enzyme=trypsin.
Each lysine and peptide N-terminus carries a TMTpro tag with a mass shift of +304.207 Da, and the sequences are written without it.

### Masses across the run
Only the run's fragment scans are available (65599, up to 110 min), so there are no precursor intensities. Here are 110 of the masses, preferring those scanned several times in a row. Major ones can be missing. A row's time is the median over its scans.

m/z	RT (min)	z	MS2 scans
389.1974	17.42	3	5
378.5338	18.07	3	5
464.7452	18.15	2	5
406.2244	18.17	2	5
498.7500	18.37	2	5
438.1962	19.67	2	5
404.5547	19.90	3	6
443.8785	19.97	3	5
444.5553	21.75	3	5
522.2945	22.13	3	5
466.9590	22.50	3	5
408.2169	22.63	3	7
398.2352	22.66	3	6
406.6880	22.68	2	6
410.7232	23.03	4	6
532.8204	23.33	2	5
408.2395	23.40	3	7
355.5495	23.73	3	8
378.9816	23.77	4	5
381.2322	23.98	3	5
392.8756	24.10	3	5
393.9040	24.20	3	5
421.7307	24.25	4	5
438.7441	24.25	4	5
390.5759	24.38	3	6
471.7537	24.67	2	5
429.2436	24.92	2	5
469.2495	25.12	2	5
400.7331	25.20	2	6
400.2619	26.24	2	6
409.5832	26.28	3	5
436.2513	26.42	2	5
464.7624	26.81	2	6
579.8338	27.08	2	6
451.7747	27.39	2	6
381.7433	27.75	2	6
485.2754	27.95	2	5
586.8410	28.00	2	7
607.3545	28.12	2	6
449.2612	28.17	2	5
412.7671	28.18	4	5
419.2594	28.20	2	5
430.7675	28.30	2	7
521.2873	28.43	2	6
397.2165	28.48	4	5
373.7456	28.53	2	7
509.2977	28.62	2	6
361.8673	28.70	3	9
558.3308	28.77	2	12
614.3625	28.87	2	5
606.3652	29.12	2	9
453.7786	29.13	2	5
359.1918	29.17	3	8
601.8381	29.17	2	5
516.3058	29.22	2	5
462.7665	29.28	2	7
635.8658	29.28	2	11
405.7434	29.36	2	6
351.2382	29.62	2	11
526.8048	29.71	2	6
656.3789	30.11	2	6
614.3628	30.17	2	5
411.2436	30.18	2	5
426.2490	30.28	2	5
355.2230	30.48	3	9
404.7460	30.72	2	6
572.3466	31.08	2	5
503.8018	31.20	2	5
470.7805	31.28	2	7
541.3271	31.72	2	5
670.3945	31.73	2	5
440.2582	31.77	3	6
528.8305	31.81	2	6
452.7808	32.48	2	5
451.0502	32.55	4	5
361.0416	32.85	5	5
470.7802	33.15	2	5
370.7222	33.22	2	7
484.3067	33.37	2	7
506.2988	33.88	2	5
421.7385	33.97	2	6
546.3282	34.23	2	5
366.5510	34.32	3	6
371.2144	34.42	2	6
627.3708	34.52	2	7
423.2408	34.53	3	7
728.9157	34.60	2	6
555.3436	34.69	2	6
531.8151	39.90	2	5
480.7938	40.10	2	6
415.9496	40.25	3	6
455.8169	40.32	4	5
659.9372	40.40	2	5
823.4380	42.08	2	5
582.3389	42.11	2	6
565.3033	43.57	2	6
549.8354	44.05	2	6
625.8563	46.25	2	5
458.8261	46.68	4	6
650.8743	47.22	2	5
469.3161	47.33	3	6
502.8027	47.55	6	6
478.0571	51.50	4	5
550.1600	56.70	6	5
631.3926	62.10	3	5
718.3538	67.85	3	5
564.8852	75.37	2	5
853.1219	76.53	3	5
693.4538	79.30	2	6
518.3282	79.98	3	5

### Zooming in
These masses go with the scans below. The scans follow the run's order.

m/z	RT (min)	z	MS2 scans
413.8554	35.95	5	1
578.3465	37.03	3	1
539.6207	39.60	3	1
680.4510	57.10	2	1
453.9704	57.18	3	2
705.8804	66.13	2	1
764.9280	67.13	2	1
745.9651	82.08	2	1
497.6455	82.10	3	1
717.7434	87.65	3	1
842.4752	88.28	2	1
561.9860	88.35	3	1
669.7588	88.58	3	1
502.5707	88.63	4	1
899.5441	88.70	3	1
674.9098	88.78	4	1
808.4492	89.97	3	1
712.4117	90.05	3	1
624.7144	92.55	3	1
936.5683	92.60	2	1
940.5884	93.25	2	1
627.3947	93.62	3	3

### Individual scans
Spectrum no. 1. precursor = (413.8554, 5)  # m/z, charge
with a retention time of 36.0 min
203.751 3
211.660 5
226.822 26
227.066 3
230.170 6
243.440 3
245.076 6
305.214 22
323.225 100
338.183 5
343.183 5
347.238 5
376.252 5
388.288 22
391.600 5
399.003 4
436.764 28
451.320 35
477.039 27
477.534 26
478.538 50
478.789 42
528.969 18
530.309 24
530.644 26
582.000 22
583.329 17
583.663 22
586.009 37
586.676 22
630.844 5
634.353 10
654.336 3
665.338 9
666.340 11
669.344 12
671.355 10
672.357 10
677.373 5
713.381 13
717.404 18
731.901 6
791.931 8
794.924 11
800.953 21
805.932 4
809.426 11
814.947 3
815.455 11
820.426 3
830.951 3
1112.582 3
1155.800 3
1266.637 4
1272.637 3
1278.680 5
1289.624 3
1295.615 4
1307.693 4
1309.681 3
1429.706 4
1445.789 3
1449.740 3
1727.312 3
Peptide call: no reliable match

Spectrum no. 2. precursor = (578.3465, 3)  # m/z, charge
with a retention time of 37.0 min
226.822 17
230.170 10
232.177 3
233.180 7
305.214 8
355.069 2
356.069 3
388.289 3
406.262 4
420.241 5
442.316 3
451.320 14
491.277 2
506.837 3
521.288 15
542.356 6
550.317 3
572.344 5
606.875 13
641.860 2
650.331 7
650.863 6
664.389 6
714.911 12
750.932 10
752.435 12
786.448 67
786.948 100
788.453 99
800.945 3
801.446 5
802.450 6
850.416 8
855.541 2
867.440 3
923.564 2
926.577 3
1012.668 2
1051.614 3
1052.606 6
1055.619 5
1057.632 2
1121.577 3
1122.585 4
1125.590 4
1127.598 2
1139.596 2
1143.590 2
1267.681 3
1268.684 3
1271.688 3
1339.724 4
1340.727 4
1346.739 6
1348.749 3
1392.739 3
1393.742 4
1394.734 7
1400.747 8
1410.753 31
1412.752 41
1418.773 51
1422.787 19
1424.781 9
Peptide call: TDQ[Deamidated]AEKK (confidence 90%)
Identified fragments:
m/z 451.320: y1
m/z 442.316: y2(2+)
m/z 1012.668: y3
m/z 506.837: y3(2+)
m/z 542.356: y4(2+)
m/z 606.875: y5(2+)
m/z 664.389: y6(2+)
m/z 406.262: b1
m/z 521.288: b2
m/z 650.331: b3
m/z 850.416: b5
m/z 641.860: b6(2+)
m/z 572.344: prec-H2O(3+)
m/z 305.214: intact tag

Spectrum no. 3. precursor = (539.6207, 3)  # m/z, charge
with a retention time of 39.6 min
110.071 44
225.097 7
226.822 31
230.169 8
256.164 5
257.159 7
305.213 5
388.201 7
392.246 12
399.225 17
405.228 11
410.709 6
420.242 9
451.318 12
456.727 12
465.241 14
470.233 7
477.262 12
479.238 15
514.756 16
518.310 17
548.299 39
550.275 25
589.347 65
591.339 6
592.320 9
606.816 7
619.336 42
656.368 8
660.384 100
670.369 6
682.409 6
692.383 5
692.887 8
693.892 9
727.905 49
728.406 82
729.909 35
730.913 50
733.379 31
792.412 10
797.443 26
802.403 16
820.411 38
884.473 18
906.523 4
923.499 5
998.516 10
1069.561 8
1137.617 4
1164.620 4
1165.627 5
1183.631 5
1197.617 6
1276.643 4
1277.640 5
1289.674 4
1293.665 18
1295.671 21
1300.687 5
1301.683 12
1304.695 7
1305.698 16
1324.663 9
Peptide call: DGAANSHAAIMVR (confidence 99%)
Identified fragments:
m/z 405.228: y3
m/z 518.310: y4
m/z 589.347: y5
m/z 660.384: y6
m/z 797.443: y7
m/z 399.225: y7(2+)
m/z 884.473: y8
m/z 998.516: y9
m/z 1069.561: y10
m/z 1197.617: y12
m/z 420.242: b1
m/z 477.262: b2
m/z 548.299: b3
m/z 619.336: b4
m/z 733.379: b5
m/z 820.411: b6
m/z 479.238: b7(2+)
m/z 514.756: b8(2+)
m/z 550.275: b9(2+)
m/z 606.816: b10(2+)
m/z 257.159: y2-NH3
m/z 388.201: y3-NH3
m/z 802.403: b6-H2O
m/z 470.233: b7-H2O(2+)
m/z 392.246: a1
m/z 591.339: a4
m/z 792.412: a6
m/z 225.097: internal-SH
m/z 256.164: internal-AAI
m/z 110.071: imm H
m/z 305.213: intact tag

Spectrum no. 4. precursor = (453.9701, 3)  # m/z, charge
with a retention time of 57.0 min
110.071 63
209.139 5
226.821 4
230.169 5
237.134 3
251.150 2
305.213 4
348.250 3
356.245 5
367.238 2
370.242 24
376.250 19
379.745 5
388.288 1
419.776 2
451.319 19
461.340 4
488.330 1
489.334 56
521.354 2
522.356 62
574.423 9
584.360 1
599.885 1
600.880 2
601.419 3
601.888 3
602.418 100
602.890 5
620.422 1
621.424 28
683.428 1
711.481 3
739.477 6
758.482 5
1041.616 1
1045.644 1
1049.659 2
Peptide call: ALLHVAK (confidence 99%)
Identified fragments:
m/z 451.319: y1
m/z 522.356: y2
m/z 621.424: y3
m/z 758.482: y4
m/z 379.745: y4(2+)
m/z 376.250: b1
m/z 489.334: b2
m/z 602.418: b3
m/z 739.477: b4
m/z 370.242: b4(2+)
m/z 419.776: b5(2+)
m/z 461.340: a2
m/z 574.423: a3
m/z 711.481: a4
m/z 209.139: internal-HV-CO
m/z 237.134: internal-HV
m/z 251.150: internal-LH
m/z 110.071: imm H
m/z 305.213: intact tag

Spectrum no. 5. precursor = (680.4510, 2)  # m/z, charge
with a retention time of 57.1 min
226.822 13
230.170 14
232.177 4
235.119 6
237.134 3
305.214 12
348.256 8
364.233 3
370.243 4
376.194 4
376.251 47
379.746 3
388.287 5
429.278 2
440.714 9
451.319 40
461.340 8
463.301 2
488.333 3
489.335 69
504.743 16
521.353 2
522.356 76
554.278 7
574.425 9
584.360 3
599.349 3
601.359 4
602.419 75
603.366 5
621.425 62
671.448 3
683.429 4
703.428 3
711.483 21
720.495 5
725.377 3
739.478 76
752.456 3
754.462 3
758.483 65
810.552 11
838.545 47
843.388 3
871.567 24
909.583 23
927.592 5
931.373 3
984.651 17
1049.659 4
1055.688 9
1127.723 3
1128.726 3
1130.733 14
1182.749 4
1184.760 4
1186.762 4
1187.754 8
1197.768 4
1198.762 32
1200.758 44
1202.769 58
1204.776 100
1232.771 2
Same neutral mass as scan 4, in a different charge state and at about the same time. Recurring here: that scan's b3, b4, b4(2+), y1, y2, y3, y4 and y4(2+).
Peptide call: ALLHVAK (confidence 99%)
Identified fragments:
m/z 451.319: y1
m/z 522.356: y2
m/z 621.425: y3
m/z 758.483: y4
m/z 379.746: y4(2+)
m/z 871.567: y5
m/z 984.651: y6
m/z 376.251: b1
m/z 489.335: b2
m/z 602.419: b3
m/z 739.478: b4
m/z 370.243: b4(2+)
m/z 838.545: b5
m/z 909.583: b6
m/z 348.256: a1
m/z 461.340: a2
m/z 574.425: a3
m/z 711.483: a4
m/z 810.552: a5
m/z 671.448: prec-H2O(2+)
m/z 237.134: internal-HV
m/z 364.233: internal-LLH
m/z 463.301: internal-LLHV
m/z 305.214: intact tag

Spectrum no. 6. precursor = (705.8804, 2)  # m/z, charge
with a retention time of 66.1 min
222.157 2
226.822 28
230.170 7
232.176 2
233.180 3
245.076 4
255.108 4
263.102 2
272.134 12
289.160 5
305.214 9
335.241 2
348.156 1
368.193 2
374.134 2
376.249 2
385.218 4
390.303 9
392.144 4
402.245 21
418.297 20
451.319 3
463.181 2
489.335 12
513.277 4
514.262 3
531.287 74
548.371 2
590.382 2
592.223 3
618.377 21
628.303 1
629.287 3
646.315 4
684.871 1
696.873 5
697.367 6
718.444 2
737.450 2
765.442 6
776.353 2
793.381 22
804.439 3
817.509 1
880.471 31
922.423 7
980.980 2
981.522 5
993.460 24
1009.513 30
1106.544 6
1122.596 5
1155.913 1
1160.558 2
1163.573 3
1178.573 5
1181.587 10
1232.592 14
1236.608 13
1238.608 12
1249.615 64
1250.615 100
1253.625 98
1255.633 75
Peptide call: LAEFDEINR (confidence 99%)
Identified fragments:
m/z 289.160: y2
m/z 402.245: y3
m/z 531.287: y4
m/z 646.315: y5
m/z 793.381: y6
m/z 922.423: y7
m/z 993.460: y8
m/z 418.297: b1
m/z 489.335: b2
m/z 618.377: b3
m/z 765.442: b4
m/z 880.471: b5
m/z 1009.513: b6
m/z 1122.596: b7
m/z 272.134: y2-NH3
m/z 385.218: y3-NH3
m/z 513.277: y4-H2O
m/z 514.262: y4-NH3
m/z 628.303: y5-H2O
m/z 629.287: y5-NH3
m/z 776.353: y6-NH3
m/z 390.303: a1
m/z 590.382: a3
m/z 737.450: a4
m/z 981.522: a6
m/z 696.873: prec-H2O(2+)
m/z 697.367: prec-NH3(2+)
m/z 245.076: internal-DE
m/z 263.102: internal-FD
m/z 348.156: internal-AEF
m/z 374.134: internal-EFD-H2O
m/z 392.144: internal-EFD
m/z 463.181: internal-AEFD
m/z 305.214: intact tag

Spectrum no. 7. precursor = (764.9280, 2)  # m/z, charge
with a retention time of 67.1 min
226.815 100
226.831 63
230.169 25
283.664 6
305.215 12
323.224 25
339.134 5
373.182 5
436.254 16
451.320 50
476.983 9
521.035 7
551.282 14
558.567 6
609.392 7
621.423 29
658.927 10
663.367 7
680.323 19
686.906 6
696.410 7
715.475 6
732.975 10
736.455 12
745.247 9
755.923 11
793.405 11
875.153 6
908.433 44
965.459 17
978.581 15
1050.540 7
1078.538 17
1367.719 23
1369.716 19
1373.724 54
Peptide call: MN[Deamidated]ELDGIK (confidence 99%)
Identified fragments:
m/z 451.320: y1
m/z 621.423: y3
m/z 736.455: y4
m/z 978.581: y6
m/z 436.254: b1
m/z 551.282: b2
m/z 680.323: b3
m/z 793.405: b4
m/z 908.433: b5
m/z 965.459: b6
m/z 1078.538: b7
m/z 1050.540: a7
m/z 755.923: prec-H2O(2+)
m/z 305.215: intact tag

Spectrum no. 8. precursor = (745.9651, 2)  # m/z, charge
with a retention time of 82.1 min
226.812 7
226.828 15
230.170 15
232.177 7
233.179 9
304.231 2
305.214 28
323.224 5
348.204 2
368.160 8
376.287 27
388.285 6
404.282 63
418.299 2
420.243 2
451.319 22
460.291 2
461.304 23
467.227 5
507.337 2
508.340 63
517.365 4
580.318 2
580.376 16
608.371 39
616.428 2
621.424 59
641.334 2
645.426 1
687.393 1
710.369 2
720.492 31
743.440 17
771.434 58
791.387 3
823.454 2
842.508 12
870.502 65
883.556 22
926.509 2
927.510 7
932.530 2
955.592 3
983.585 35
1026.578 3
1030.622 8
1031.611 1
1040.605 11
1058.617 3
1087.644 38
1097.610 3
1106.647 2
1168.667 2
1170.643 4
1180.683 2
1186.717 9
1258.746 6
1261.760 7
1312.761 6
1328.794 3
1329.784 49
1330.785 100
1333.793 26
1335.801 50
Peptide call: VGFYVLGK (confidence 99%)
Identified fragments:
m/z 451.319: y1
m/z 508.340: y2
m/z 621.424: y3
m/z 720.492: y4
m/z 883.556: y5
m/z 1030.622: y6
m/z 1087.644: y7
m/z 404.282: b1
m/z 461.304: b2
m/z 608.371: b3
m/z 771.434: b4
m/z 870.502: b5
m/z 983.585: b6
m/z 1040.605: b7
m/z 376.287: a1
m/z 580.376: a3
m/z 743.440: a4
m/z 842.508: a5
m/z 955.592: a6
m/z 368.160: internal-GFY
m/z 467.227: internal-GFYV
m/z 305.214: intact tag

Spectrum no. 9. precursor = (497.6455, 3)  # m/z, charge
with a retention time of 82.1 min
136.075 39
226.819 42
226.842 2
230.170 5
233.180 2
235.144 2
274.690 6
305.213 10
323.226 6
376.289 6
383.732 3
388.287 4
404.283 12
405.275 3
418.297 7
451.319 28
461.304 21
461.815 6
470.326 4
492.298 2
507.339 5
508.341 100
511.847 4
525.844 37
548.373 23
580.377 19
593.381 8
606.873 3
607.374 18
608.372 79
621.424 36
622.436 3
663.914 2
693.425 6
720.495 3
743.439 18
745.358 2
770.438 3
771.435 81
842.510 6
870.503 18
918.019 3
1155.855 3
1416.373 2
The same neutral mass as scan 8, in a different charge state and at about the same time. Recurring here: that scan's b2, b3, b4, b5, y1, y2, y3 and y4.
Peptide call: VGFYVLGK (confidence 99%)
Identified fragments:
m/z 451.319: y1
m/z 508.341: y2
m/z 621.424: y3
m/z 720.495: y4
m/z 404.283: b1
m/z 461.304: b2
m/z 608.372: b3
m/z 771.435: b4
m/z 870.503: b5
m/z 376.289: a1
m/z 580.377: a3
m/z 743.439: a4
m/z 842.510: a5
m/z 136.075: imm Y
m/z 305.213: intact tag

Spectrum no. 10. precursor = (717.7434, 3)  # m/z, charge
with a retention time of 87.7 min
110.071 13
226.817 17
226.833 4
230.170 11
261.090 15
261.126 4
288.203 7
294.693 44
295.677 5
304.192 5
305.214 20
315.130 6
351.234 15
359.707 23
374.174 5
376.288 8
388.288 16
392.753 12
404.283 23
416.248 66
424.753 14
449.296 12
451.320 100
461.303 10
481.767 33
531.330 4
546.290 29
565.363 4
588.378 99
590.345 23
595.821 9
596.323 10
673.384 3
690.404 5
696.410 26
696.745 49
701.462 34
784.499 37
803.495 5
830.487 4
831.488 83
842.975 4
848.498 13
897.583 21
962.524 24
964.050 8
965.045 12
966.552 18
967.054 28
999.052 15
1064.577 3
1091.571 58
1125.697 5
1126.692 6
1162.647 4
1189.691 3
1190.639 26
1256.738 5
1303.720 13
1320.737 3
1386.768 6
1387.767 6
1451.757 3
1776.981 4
Peptide call: VGEQLMEVLM[Oxidation]LHK (confidence 99%)
Identified fragments:
m/z 451.320: y1
m/z 588.378: y2
m/z 294.693: y2(2+)
m/z 701.462: y3
m/z 351.234: y3(2+)
m/z 848.498: y4
m/z 424.753: y4(2+)
m/z 1189.691: y7
m/z 1320.737: y8
m/z 404.283: b1
m/z 461.303: b2
m/z 590.345: b3
m/z 831.488: b5
m/z 962.524: b6
m/z 1091.571: b7
m/z 1190.639: b8
m/z 1303.720: b9
m/z 784.499: y4-CH4SO
m/z 830.487: y4-H2O
m/z 392.753: y4-CH4SO(2+)
m/z 897.583: y5-CH4SO
m/z 1125.697: y7-CH4SO
m/z 1256.738: y8-CH4SO
m/z 1386.768: b10-CH4SO
m/z 376.288: a1
m/z 803.495: a5
m/z 1162.647: a8
m/z 696.410: prec-CH4SO(3+)
m/z 261.090: internal-ME
m/z 261.126: internal-LM[Oxidation]
m/z 315.130: internal-GEQ
m/z 374.174: internal-LME
m/z 110.071: imm H
m/z 305.214: intact tag
m/z 696.745: prec-CH4SO(3+) M+1
m/z 1126.692: y7-CH4SO M+1
m/z 1387.767: b10-CH4SO M+1

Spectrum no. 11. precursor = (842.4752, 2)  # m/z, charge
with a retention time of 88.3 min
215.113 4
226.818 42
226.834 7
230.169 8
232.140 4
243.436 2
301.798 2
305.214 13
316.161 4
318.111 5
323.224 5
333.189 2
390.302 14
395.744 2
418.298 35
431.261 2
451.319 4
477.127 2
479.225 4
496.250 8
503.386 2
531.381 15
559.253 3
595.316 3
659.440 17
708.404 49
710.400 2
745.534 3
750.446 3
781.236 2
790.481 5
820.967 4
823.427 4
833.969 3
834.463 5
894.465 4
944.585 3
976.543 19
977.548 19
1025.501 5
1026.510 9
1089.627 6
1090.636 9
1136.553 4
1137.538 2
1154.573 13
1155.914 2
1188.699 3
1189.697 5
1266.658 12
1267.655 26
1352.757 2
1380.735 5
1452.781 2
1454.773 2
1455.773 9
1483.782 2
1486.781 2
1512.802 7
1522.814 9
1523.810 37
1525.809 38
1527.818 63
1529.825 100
Peptide call: LLQMADLVYTGR (confidence 99%)
Identified fragments:
m/z 232.140: y2
m/z 333.189: y3
m/z 496.250: y4
m/z 595.316: y5
m/z 708.404: y6
m/z 823.427: y7
m/z 894.465: y8
m/z 1025.501: y9
m/z 1266.658: y11
m/z 418.298: b1
m/z 531.381: b2
m/z 659.440: b3
m/z 790.481: b4
m/z 976.543: b6
m/z 1089.627: b7
m/z 1188.699: b8
m/z 215.113: y2-NH3
m/z 316.161: y3-NH3
m/z 479.225: y4-NH3
m/z 390.302: a1
m/z 503.386: a2
m/z 318.111: internal-MAD
m/z 305.214: intact tag
m/z 977.548: b6 M+1

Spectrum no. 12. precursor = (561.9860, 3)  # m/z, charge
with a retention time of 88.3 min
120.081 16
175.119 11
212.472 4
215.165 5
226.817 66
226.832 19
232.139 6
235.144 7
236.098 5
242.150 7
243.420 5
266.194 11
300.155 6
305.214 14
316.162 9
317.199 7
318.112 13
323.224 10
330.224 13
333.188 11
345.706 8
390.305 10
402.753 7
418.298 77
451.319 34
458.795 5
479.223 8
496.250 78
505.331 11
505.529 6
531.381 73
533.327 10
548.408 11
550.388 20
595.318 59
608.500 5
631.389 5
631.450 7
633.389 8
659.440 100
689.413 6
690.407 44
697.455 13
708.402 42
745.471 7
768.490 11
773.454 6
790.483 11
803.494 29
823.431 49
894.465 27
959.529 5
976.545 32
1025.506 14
The same neutral mass as scan 11, at another charge and at about the same time. Shared peaks include scan 11's y2, y3, y4, y5, y6, y7, y8 and y9.
Peptide call: LLQMADLVYTGR (confidence 99%)
Identified fragments:
m/z 175.119: y1
m/z 232.139: y2
m/z 333.188: y3
m/z 496.250: y4
m/z 595.318: y5
m/z 708.402: y6
m/z 823.431: y7
m/z 894.465: y8
m/z 1025.506: y9
m/z 418.298: b1
m/z 531.381: b2
m/z 659.440: b3
m/z 790.483: b4
m/z 976.545: b6
m/z 316.162: y3-NH3
m/z 479.223: y4-NH3
m/z 773.454: b4-NH3
m/z 390.305: a1
m/z 631.450: a3
m/z 242.150: internal-LQ
m/z 300.155: internal-ADL
m/z 318.112: internal-MAD
m/z 305.214: intact tag

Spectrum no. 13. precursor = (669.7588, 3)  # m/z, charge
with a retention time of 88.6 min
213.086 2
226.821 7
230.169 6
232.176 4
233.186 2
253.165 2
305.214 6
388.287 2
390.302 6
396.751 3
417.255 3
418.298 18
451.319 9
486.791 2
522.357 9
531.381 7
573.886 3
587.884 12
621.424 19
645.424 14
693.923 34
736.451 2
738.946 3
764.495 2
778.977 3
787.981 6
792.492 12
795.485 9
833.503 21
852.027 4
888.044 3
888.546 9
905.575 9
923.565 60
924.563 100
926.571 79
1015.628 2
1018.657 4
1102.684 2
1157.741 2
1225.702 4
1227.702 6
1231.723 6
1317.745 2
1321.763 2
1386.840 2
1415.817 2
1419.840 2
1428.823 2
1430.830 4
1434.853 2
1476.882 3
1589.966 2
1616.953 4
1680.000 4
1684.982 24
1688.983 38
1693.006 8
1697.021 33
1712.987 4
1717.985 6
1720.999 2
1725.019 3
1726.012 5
Peptide call: LINFLLRPDVAK (confidence 99%)
Identified fragments:
m/z 451.319: y1
m/z 522.357: y2
m/z 621.424: y3
m/z 736.451: y4
m/z 833.503: y5
m/z 417.255: y5(2+)
m/z 1102.684: y7
m/z 1476.882: y10
m/z 738.946: y10(2+)
m/z 1589.966: y11
m/z 795.485: y11(2+)
m/z 418.298: b1
m/z 531.381: b2
m/z 645.424: b3
m/z 792.492: b4
m/z 905.575: b5
m/z 1018.657: b6
m/z 587.884: b7(2+)
m/z 1386.840: b9
m/z 693.923: b9(2+)
m/z 778.977: b11(2+)
m/z 486.791: y6-NH3(2+)
m/z 888.546: b5-NH3
m/z 1157.741: b7-NH3
m/z 390.302: a1
m/z 764.495: a4
m/z 305.214: intact tag

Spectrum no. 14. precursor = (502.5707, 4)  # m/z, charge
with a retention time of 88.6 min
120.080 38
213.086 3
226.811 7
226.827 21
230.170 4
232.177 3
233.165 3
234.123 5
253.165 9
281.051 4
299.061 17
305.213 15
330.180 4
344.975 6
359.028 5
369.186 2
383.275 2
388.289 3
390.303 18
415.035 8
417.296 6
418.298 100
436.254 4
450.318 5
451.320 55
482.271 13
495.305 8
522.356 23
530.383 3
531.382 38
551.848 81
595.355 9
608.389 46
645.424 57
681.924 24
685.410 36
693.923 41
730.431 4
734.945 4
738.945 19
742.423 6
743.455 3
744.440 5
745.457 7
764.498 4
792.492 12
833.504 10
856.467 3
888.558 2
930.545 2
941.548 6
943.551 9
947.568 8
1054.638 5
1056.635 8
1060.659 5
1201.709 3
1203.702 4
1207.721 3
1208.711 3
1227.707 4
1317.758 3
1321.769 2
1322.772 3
Same neutral mass as scan 13, in a different charge state and at about the same time. The peaks in common include that scan's b2, b3, b4, b9(2+), y1, y2, y5 and y10(2+).
Peptide call: LINFLLRPDVAK (confidence 99%)
Identified fragments:
m/z 451.320: y1
m/z 522.356: y2
m/z 833.504: y5
m/z 495.305: y6(2+)
m/z 551.848: y7(2+)
m/z 608.389: y8(2+)
m/z 681.924: y9(2+)
m/z 738.945: y10(2+)
m/z 418.298: b1
m/z 531.382: b2
m/z 645.424: b3
m/z 792.492: b4
m/z 693.923: b9(2+)
m/z 743.455: b10(2+)
m/z 730.431: y10-NH3(2+)
m/z 888.558: b5-NH3
m/z 685.410: b9-NH3(2+)
m/z 734.945: b10-NH3(2+)
m/z 390.303: a1
m/z 764.498: a4
m/z 213.086: internal-PD
m/z 369.186: internal-RPD
m/z 383.275: internal-LLR
m/z 482.271: internal-LRPD
m/z 120.080: imm F
m/z 305.213: intact tag

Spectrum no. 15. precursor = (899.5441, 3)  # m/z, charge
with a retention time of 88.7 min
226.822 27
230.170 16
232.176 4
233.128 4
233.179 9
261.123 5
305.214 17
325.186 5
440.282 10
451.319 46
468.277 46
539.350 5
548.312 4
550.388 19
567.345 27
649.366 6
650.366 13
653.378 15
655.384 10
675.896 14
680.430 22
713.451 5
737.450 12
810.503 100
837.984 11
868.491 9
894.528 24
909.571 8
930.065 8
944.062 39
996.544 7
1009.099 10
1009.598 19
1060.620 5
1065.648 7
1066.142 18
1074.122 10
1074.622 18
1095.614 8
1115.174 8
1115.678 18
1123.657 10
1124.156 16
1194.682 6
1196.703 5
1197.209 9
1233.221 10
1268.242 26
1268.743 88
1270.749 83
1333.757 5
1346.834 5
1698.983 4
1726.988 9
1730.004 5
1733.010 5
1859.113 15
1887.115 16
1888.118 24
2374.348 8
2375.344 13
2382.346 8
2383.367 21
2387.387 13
Peptide call: YVLGMQVVRPLNLVPYVK (confidence 99%)
Identified fragments:
m/z 451.319: y1
m/z 550.388: y2
m/z 713.451: y3
m/z 810.503: y4
m/z 909.571: y5
m/z 1346.834: y9
m/z 1009.099: y15(2+)
m/z 1065.648: y16(2+)
m/z 1115.174: y17(2+)
m/z 468.277: b1
m/z 567.345: b2
m/z 680.430: b3
m/z 737.450: b4
m/z 868.491: b5
m/z 996.544: b6
m/z 1095.614: b7
m/z 1194.682: b8
m/z 675.896: b9(2+)
m/z 837.984: b12(2+)
m/z 894.528: b13(2+)
m/z 1887.115: b14
m/z 944.062: b14(2+)
m/z 1074.122: b16(2+)
m/z 1123.657: b17(2+)
m/z 1333.757: b9-NH3
m/z 440.282: a1
m/z 539.350: a2
m/z 1859.113: a14
m/z 233.128: internal-PY-CO
m/z 261.123: internal-PY
m/z 325.186: internal-PLN
m/z 305.214: intact tag
m/z 1009.598: y15(2+) M+1
m/z 1074.622: b16(2+) M+1
m/z 1115.678: y17(2+) M+1
m/z 1124.156: b17(2+) M+1
m/z 1888.118: b14 M+1

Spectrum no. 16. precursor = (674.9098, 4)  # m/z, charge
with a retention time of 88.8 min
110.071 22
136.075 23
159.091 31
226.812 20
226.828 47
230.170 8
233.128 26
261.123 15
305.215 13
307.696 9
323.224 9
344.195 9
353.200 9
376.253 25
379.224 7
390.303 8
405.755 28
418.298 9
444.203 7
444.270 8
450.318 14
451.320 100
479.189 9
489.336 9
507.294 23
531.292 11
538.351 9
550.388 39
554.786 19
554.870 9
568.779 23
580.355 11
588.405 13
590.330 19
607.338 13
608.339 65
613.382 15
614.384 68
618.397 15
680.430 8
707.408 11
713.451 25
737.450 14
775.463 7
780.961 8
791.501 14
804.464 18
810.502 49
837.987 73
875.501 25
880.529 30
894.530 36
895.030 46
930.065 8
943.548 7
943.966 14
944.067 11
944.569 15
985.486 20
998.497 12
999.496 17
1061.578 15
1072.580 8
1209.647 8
The same neutral mass as scan 15, in a different charge state and at about the same time. The peaks in common include scan 15's b4, b12(2+), b13(2+), b14(2+), y1, y2, y3 and y4.
Peptide call: YVLGMQVVRPLNLVPYVK (confidence 99%)
Identified fragments:
m/z 451.320: y1
m/z 550.388: y2
m/z 713.451: y3
m/z 810.502: y4
m/z 405.755: y4(2+)
m/z 680.430: b3
m/z 737.450: b4
m/z 780.961: b11(2+)
m/z 837.987: b12(2+)
m/z 894.530: b13(2+)
m/z 944.067: b14(2+)
m/z 136.075: imm Y
m/z 305.215: intact tag
m/z 895.030: b13(2+) M+1
m/z 944.569: b14(2+) M+1
Further peaks fit a co-eluting peptide: AMTPVAWWMLHEETVYK [z=4] - b2 507.294, b3 608.339, y2 614.384, b5 804.464, b6 875.501, b7 1061.578, y6 1072.580, y7 1209.647

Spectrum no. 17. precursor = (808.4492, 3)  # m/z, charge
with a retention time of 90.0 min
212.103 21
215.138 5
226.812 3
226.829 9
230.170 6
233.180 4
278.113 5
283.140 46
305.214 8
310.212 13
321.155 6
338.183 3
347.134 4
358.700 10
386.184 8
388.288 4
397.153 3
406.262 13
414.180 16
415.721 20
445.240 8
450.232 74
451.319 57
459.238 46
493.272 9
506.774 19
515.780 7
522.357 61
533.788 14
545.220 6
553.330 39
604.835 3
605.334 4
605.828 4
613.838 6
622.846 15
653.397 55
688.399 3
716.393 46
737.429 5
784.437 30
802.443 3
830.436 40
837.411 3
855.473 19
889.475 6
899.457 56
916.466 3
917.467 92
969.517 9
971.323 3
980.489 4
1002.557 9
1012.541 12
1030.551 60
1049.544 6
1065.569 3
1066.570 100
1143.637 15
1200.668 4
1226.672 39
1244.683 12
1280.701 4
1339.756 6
Peptide call: TFYNSLITIPNAMMAK (confidence 99%)
Identified fragments:
m/z 451.319: y1
m/z 522.357: y2
m/z 653.397: y3
m/z 784.437: y4
m/z 855.473: y5
m/z 969.517: y6
m/z 1066.570: y7
m/z 533.788: y7(2+)
m/z 1280.701: y9
m/z 406.262: b1
m/z 553.330: b2
m/z 716.393: b3
m/z 830.436: b4
m/z 917.467: b5
m/z 1030.551: b6
m/z 1143.637: b7
m/z 1244.683: b8
m/z 1049.544: y7-NH3
m/z 899.457: b5-H2O
m/z 1012.541: b6-H2O
m/z 1226.672: b8-H2O
m/z 1339.756: b9-H2O
m/z 688.399: a3
m/z 889.475: a5
m/z 1002.557: a6
m/z 802.443: prec-H2O(3+)
m/z 212.103: internal-PN
m/z 215.138: internal-IT
m/z 278.113: internal-YN
m/z 283.140: internal-PNA
m/z 414.180: internal-PNAM
m/z 545.220: internal-PNAMM
m/z 305.214: intact tag

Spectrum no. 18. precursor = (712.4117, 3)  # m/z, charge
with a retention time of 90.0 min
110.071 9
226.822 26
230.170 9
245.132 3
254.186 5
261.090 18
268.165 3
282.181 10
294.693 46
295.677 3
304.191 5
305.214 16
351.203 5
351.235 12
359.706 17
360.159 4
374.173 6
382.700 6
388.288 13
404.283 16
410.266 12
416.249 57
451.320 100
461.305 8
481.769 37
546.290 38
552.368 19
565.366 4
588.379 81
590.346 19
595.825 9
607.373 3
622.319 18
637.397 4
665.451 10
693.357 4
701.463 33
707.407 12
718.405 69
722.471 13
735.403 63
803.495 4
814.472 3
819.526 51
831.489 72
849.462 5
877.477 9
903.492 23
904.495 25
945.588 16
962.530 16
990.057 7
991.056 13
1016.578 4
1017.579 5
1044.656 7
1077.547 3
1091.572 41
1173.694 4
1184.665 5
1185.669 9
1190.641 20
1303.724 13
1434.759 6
Against scan 10, this peptide measures about 16.00 Da lighter. The peaks in common include that scan's b7, b8, b9, y1, y2, y2(2+), y3 and y3(2+). Moved by the same mass: that scan's y7 to 1173.694.
Peptide call: VGEQLMEVLMLHK (confidence 99%)
Identified fragments:
m/z 451.320: y1
m/z 588.379: y2
m/z 294.693: y2(2+)
m/z 701.463: y3
m/z 351.235: y3(2+)
m/z 945.588: y5
m/z 1044.656: y6
m/z 1173.694: y7
m/z 404.283: b1
m/z 461.305: b2
m/z 590.346: b3
m/z 718.405: b4
m/z 831.489: b5
m/z 962.530: b6
m/z 1091.572: b7
m/z 1190.641: b8
m/z 1303.724: b9
m/z 1434.759: b10
m/z 803.495: a5
m/z 245.132: internal-LM
m/z 261.090: internal-ME
m/z 360.159: internal-MEV
m/z 374.173: internal-LME
m/z 110.071: imm H
m/z 305.214: intact tag
Further peaks fit a co-eluting peptide: EMGIPAIVSIPGLTK [z=3] - y2 552.368, b3 622.319, y3 665.451, y4 722.471, b4 735.403, y5 819.526, b6 903.492, b7 1016.578

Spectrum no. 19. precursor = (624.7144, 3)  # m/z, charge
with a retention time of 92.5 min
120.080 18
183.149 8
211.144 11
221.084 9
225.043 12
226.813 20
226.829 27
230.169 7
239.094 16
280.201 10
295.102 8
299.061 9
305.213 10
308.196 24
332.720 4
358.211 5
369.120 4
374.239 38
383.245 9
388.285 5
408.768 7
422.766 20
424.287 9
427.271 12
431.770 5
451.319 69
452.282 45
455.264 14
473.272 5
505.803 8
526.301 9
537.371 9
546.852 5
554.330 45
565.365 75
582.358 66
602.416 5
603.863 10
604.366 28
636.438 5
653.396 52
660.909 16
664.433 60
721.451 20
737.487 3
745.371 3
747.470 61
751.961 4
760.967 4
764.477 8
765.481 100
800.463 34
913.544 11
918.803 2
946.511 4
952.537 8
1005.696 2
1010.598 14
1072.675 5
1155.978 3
Peptide call: FIVTPPLFAMK (confidence 99%)
Identified fragments:
m/z 451.319: y1
m/z 582.358: y2
m/z 653.396: y3
m/z 800.463: y4
m/z 913.544: y5
m/z 1010.598: y6
m/z 505.803: y6(2+)
m/z 554.330: y7(2+)
m/z 452.282: b1
m/z 565.365: b2
m/z 664.433: b3
m/z 765.481: b4
m/z 1072.675: b7
m/z 747.470: b4-H2O
m/z 424.287: a1
m/z 537.371: a2
m/z 636.438: a3
m/z 737.487: a4
m/z 183.149: internal-PL-CO
m/z 211.144: internal-PL
m/z 308.196: internal-PPL
m/z 358.211: internal-PLF
m/z 455.264: internal-PPLF
m/z 526.301: internal-PPLFA
m/z 120.080: imm F
m/z 305.213: intact tag

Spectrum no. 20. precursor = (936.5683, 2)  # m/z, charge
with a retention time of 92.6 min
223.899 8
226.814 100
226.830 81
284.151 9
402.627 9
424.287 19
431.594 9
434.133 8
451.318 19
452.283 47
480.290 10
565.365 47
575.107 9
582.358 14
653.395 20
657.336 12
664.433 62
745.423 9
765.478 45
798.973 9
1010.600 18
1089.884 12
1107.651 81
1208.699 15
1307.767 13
The same neutral mass as scan 19, at another charge and at about the same time. The peaks in common include scan 19's b1, b2, b3, b4, y1, y2, y3 and y6.
Peptide call: FIVTPPLFAMK (confidence 99%)
Identified fragments:
m/z 451.318: y1
m/z 582.358: y2
m/z 653.395: y3
m/z 1010.600: y6
m/z 1107.651: y7
m/z 1208.699: y8
m/z 1307.767: y9
m/z 452.283: b1
m/z 565.365: b2
m/z 664.433: b3
m/z 765.478: b4
m/z 424.287: a1
m/z 657.336: internal-PPLFAM

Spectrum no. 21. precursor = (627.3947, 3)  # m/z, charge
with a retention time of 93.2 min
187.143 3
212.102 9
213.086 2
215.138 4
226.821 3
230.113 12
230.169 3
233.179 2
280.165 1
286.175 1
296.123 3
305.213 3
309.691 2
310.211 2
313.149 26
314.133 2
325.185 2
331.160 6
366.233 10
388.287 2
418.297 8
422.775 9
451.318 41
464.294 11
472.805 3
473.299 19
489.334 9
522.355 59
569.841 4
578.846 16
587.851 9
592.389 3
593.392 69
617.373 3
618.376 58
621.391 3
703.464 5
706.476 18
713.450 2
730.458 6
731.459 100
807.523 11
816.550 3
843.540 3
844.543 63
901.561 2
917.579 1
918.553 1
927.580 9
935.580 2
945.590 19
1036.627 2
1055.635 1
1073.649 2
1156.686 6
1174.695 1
Peptide call: LAELITQTLAAK (confidence 99%)
Identified fragments:
m/z 451.318: y1
m/z 522.355: y2
m/z 593.392: y3
m/z 706.476: y4
m/z 807.523: y5
m/z 935.580: y6
m/z 1036.627: y7
m/z 418.297: b1
m/z 489.334: b2
m/z 618.376: b3
m/z 731.459: b4
m/z 844.543: b5
m/z 945.590: b6
m/z 1073.649: b7
m/z 1174.695: b8
m/z 917.579: y6-H2O
m/z 918.553: y6-NH3
m/z 713.450: b4-H2O
m/z 927.580: b6-H2O
m/z 1055.635: b7-H2O
m/z 1156.686: b8-H2O
m/z 703.464: a4
m/z 816.550: a5
m/z 621.391: prec-H2O(3+)
m/z 187.143: internal-IT-CO
m/z 212.102: internal-TQ-H2O
m/z 215.138: internal-IT
m/z 230.113: internal-TQ
m/z 286.175: internal-TLA
m/z 313.149: internal-TQT-H2O
m/z 331.160: internal-TQT
m/z 305.213: intact tag

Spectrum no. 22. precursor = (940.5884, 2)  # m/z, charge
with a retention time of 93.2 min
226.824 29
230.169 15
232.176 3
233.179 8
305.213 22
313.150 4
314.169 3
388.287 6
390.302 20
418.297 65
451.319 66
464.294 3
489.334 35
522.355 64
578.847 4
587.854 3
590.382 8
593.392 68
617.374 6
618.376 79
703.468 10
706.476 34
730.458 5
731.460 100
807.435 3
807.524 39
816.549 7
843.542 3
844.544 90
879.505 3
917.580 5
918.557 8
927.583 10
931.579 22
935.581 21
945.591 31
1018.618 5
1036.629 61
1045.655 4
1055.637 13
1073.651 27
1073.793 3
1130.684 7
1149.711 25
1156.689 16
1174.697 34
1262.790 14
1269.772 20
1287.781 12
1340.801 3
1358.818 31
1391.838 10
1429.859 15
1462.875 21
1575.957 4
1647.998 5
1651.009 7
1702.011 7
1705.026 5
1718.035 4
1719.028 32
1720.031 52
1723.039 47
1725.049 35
The same neutral mass as scan 21, in a different charge state and at about the same time. Recurring here: scan 21's b8, y1, y2, y3, y4, y5, y6 and y7.
Peptide call: LAELITQTLAAK (confidence 99%)
Identified fragments:
m/z 451.319: y1
m/z 522.355: y2
m/z 593.392: y3
m/z 706.476: y4
m/z 807.524: y5
m/z 935.581: y6
m/z 1036.629: y7
m/z 1149.711: y8
m/z 1262.790: y9
m/z 1391.838: y10
m/z 1462.875: y11
m/z 418.297: b1
m/z 489.334: b2
m/z 618.376: b3
m/z 731.460: b4
m/z 844.544: b5
m/z 945.591: b6
m/z 1073.651: b7
m/z 1174.697: b8
m/z 1287.781: b9
m/z 1358.818: b10
m/z 1429.859: b11
m/z 918.557: y6-NH3
m/z 1018.618: y7-H2O
m/z 927.583: b6-H2O
m/z 1055.637: b7-H2O
m/z 1156.689: b8-H2O
m/z 1269.772: b9-H2O
m/z 1340.801: b10-H2O
m/z 390.302: a1
m/z 590.382: a3
m/z 703.468: a4
m/z 816.549: a5
m/z 1045.655: a7
m/z 931.579: prec-H2O(2+)
m/z 314.169: internal-AEL
m/z 305.213: intact tag

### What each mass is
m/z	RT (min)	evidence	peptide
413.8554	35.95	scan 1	not assigned
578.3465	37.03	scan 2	TDQ[Deamidated]AEKK
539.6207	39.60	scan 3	DGAANSHAAIMVR
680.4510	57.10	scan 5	ALLHVAK
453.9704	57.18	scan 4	ALLHVAK
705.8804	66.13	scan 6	LAEFDEINR
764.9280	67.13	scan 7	MN[Deamidated]ELDGIK
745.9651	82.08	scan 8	VGFYVLGK
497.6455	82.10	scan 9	VGFYVLGK
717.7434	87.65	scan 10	VGEQLMEVLM[Oxidation]LHK
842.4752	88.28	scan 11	LLQMADLVYTGR
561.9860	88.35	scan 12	LLQMADLVYTGR
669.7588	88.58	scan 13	LINFLLRPDVAK
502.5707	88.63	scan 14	LINFLLRPDVAK
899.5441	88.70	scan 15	YVLGMQVVRPLNLVPYVK
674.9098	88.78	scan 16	YVLGMQVVRPLNLVPYVK
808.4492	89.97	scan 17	TFYNSLITIPNAMMAK
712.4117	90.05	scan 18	VGEQLMEVLMLHK
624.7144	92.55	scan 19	FIVTPPLFAMK
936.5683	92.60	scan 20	FIVTPPLFAMK
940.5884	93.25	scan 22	LAELITQTLAAK
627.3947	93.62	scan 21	LAELITQTLAAK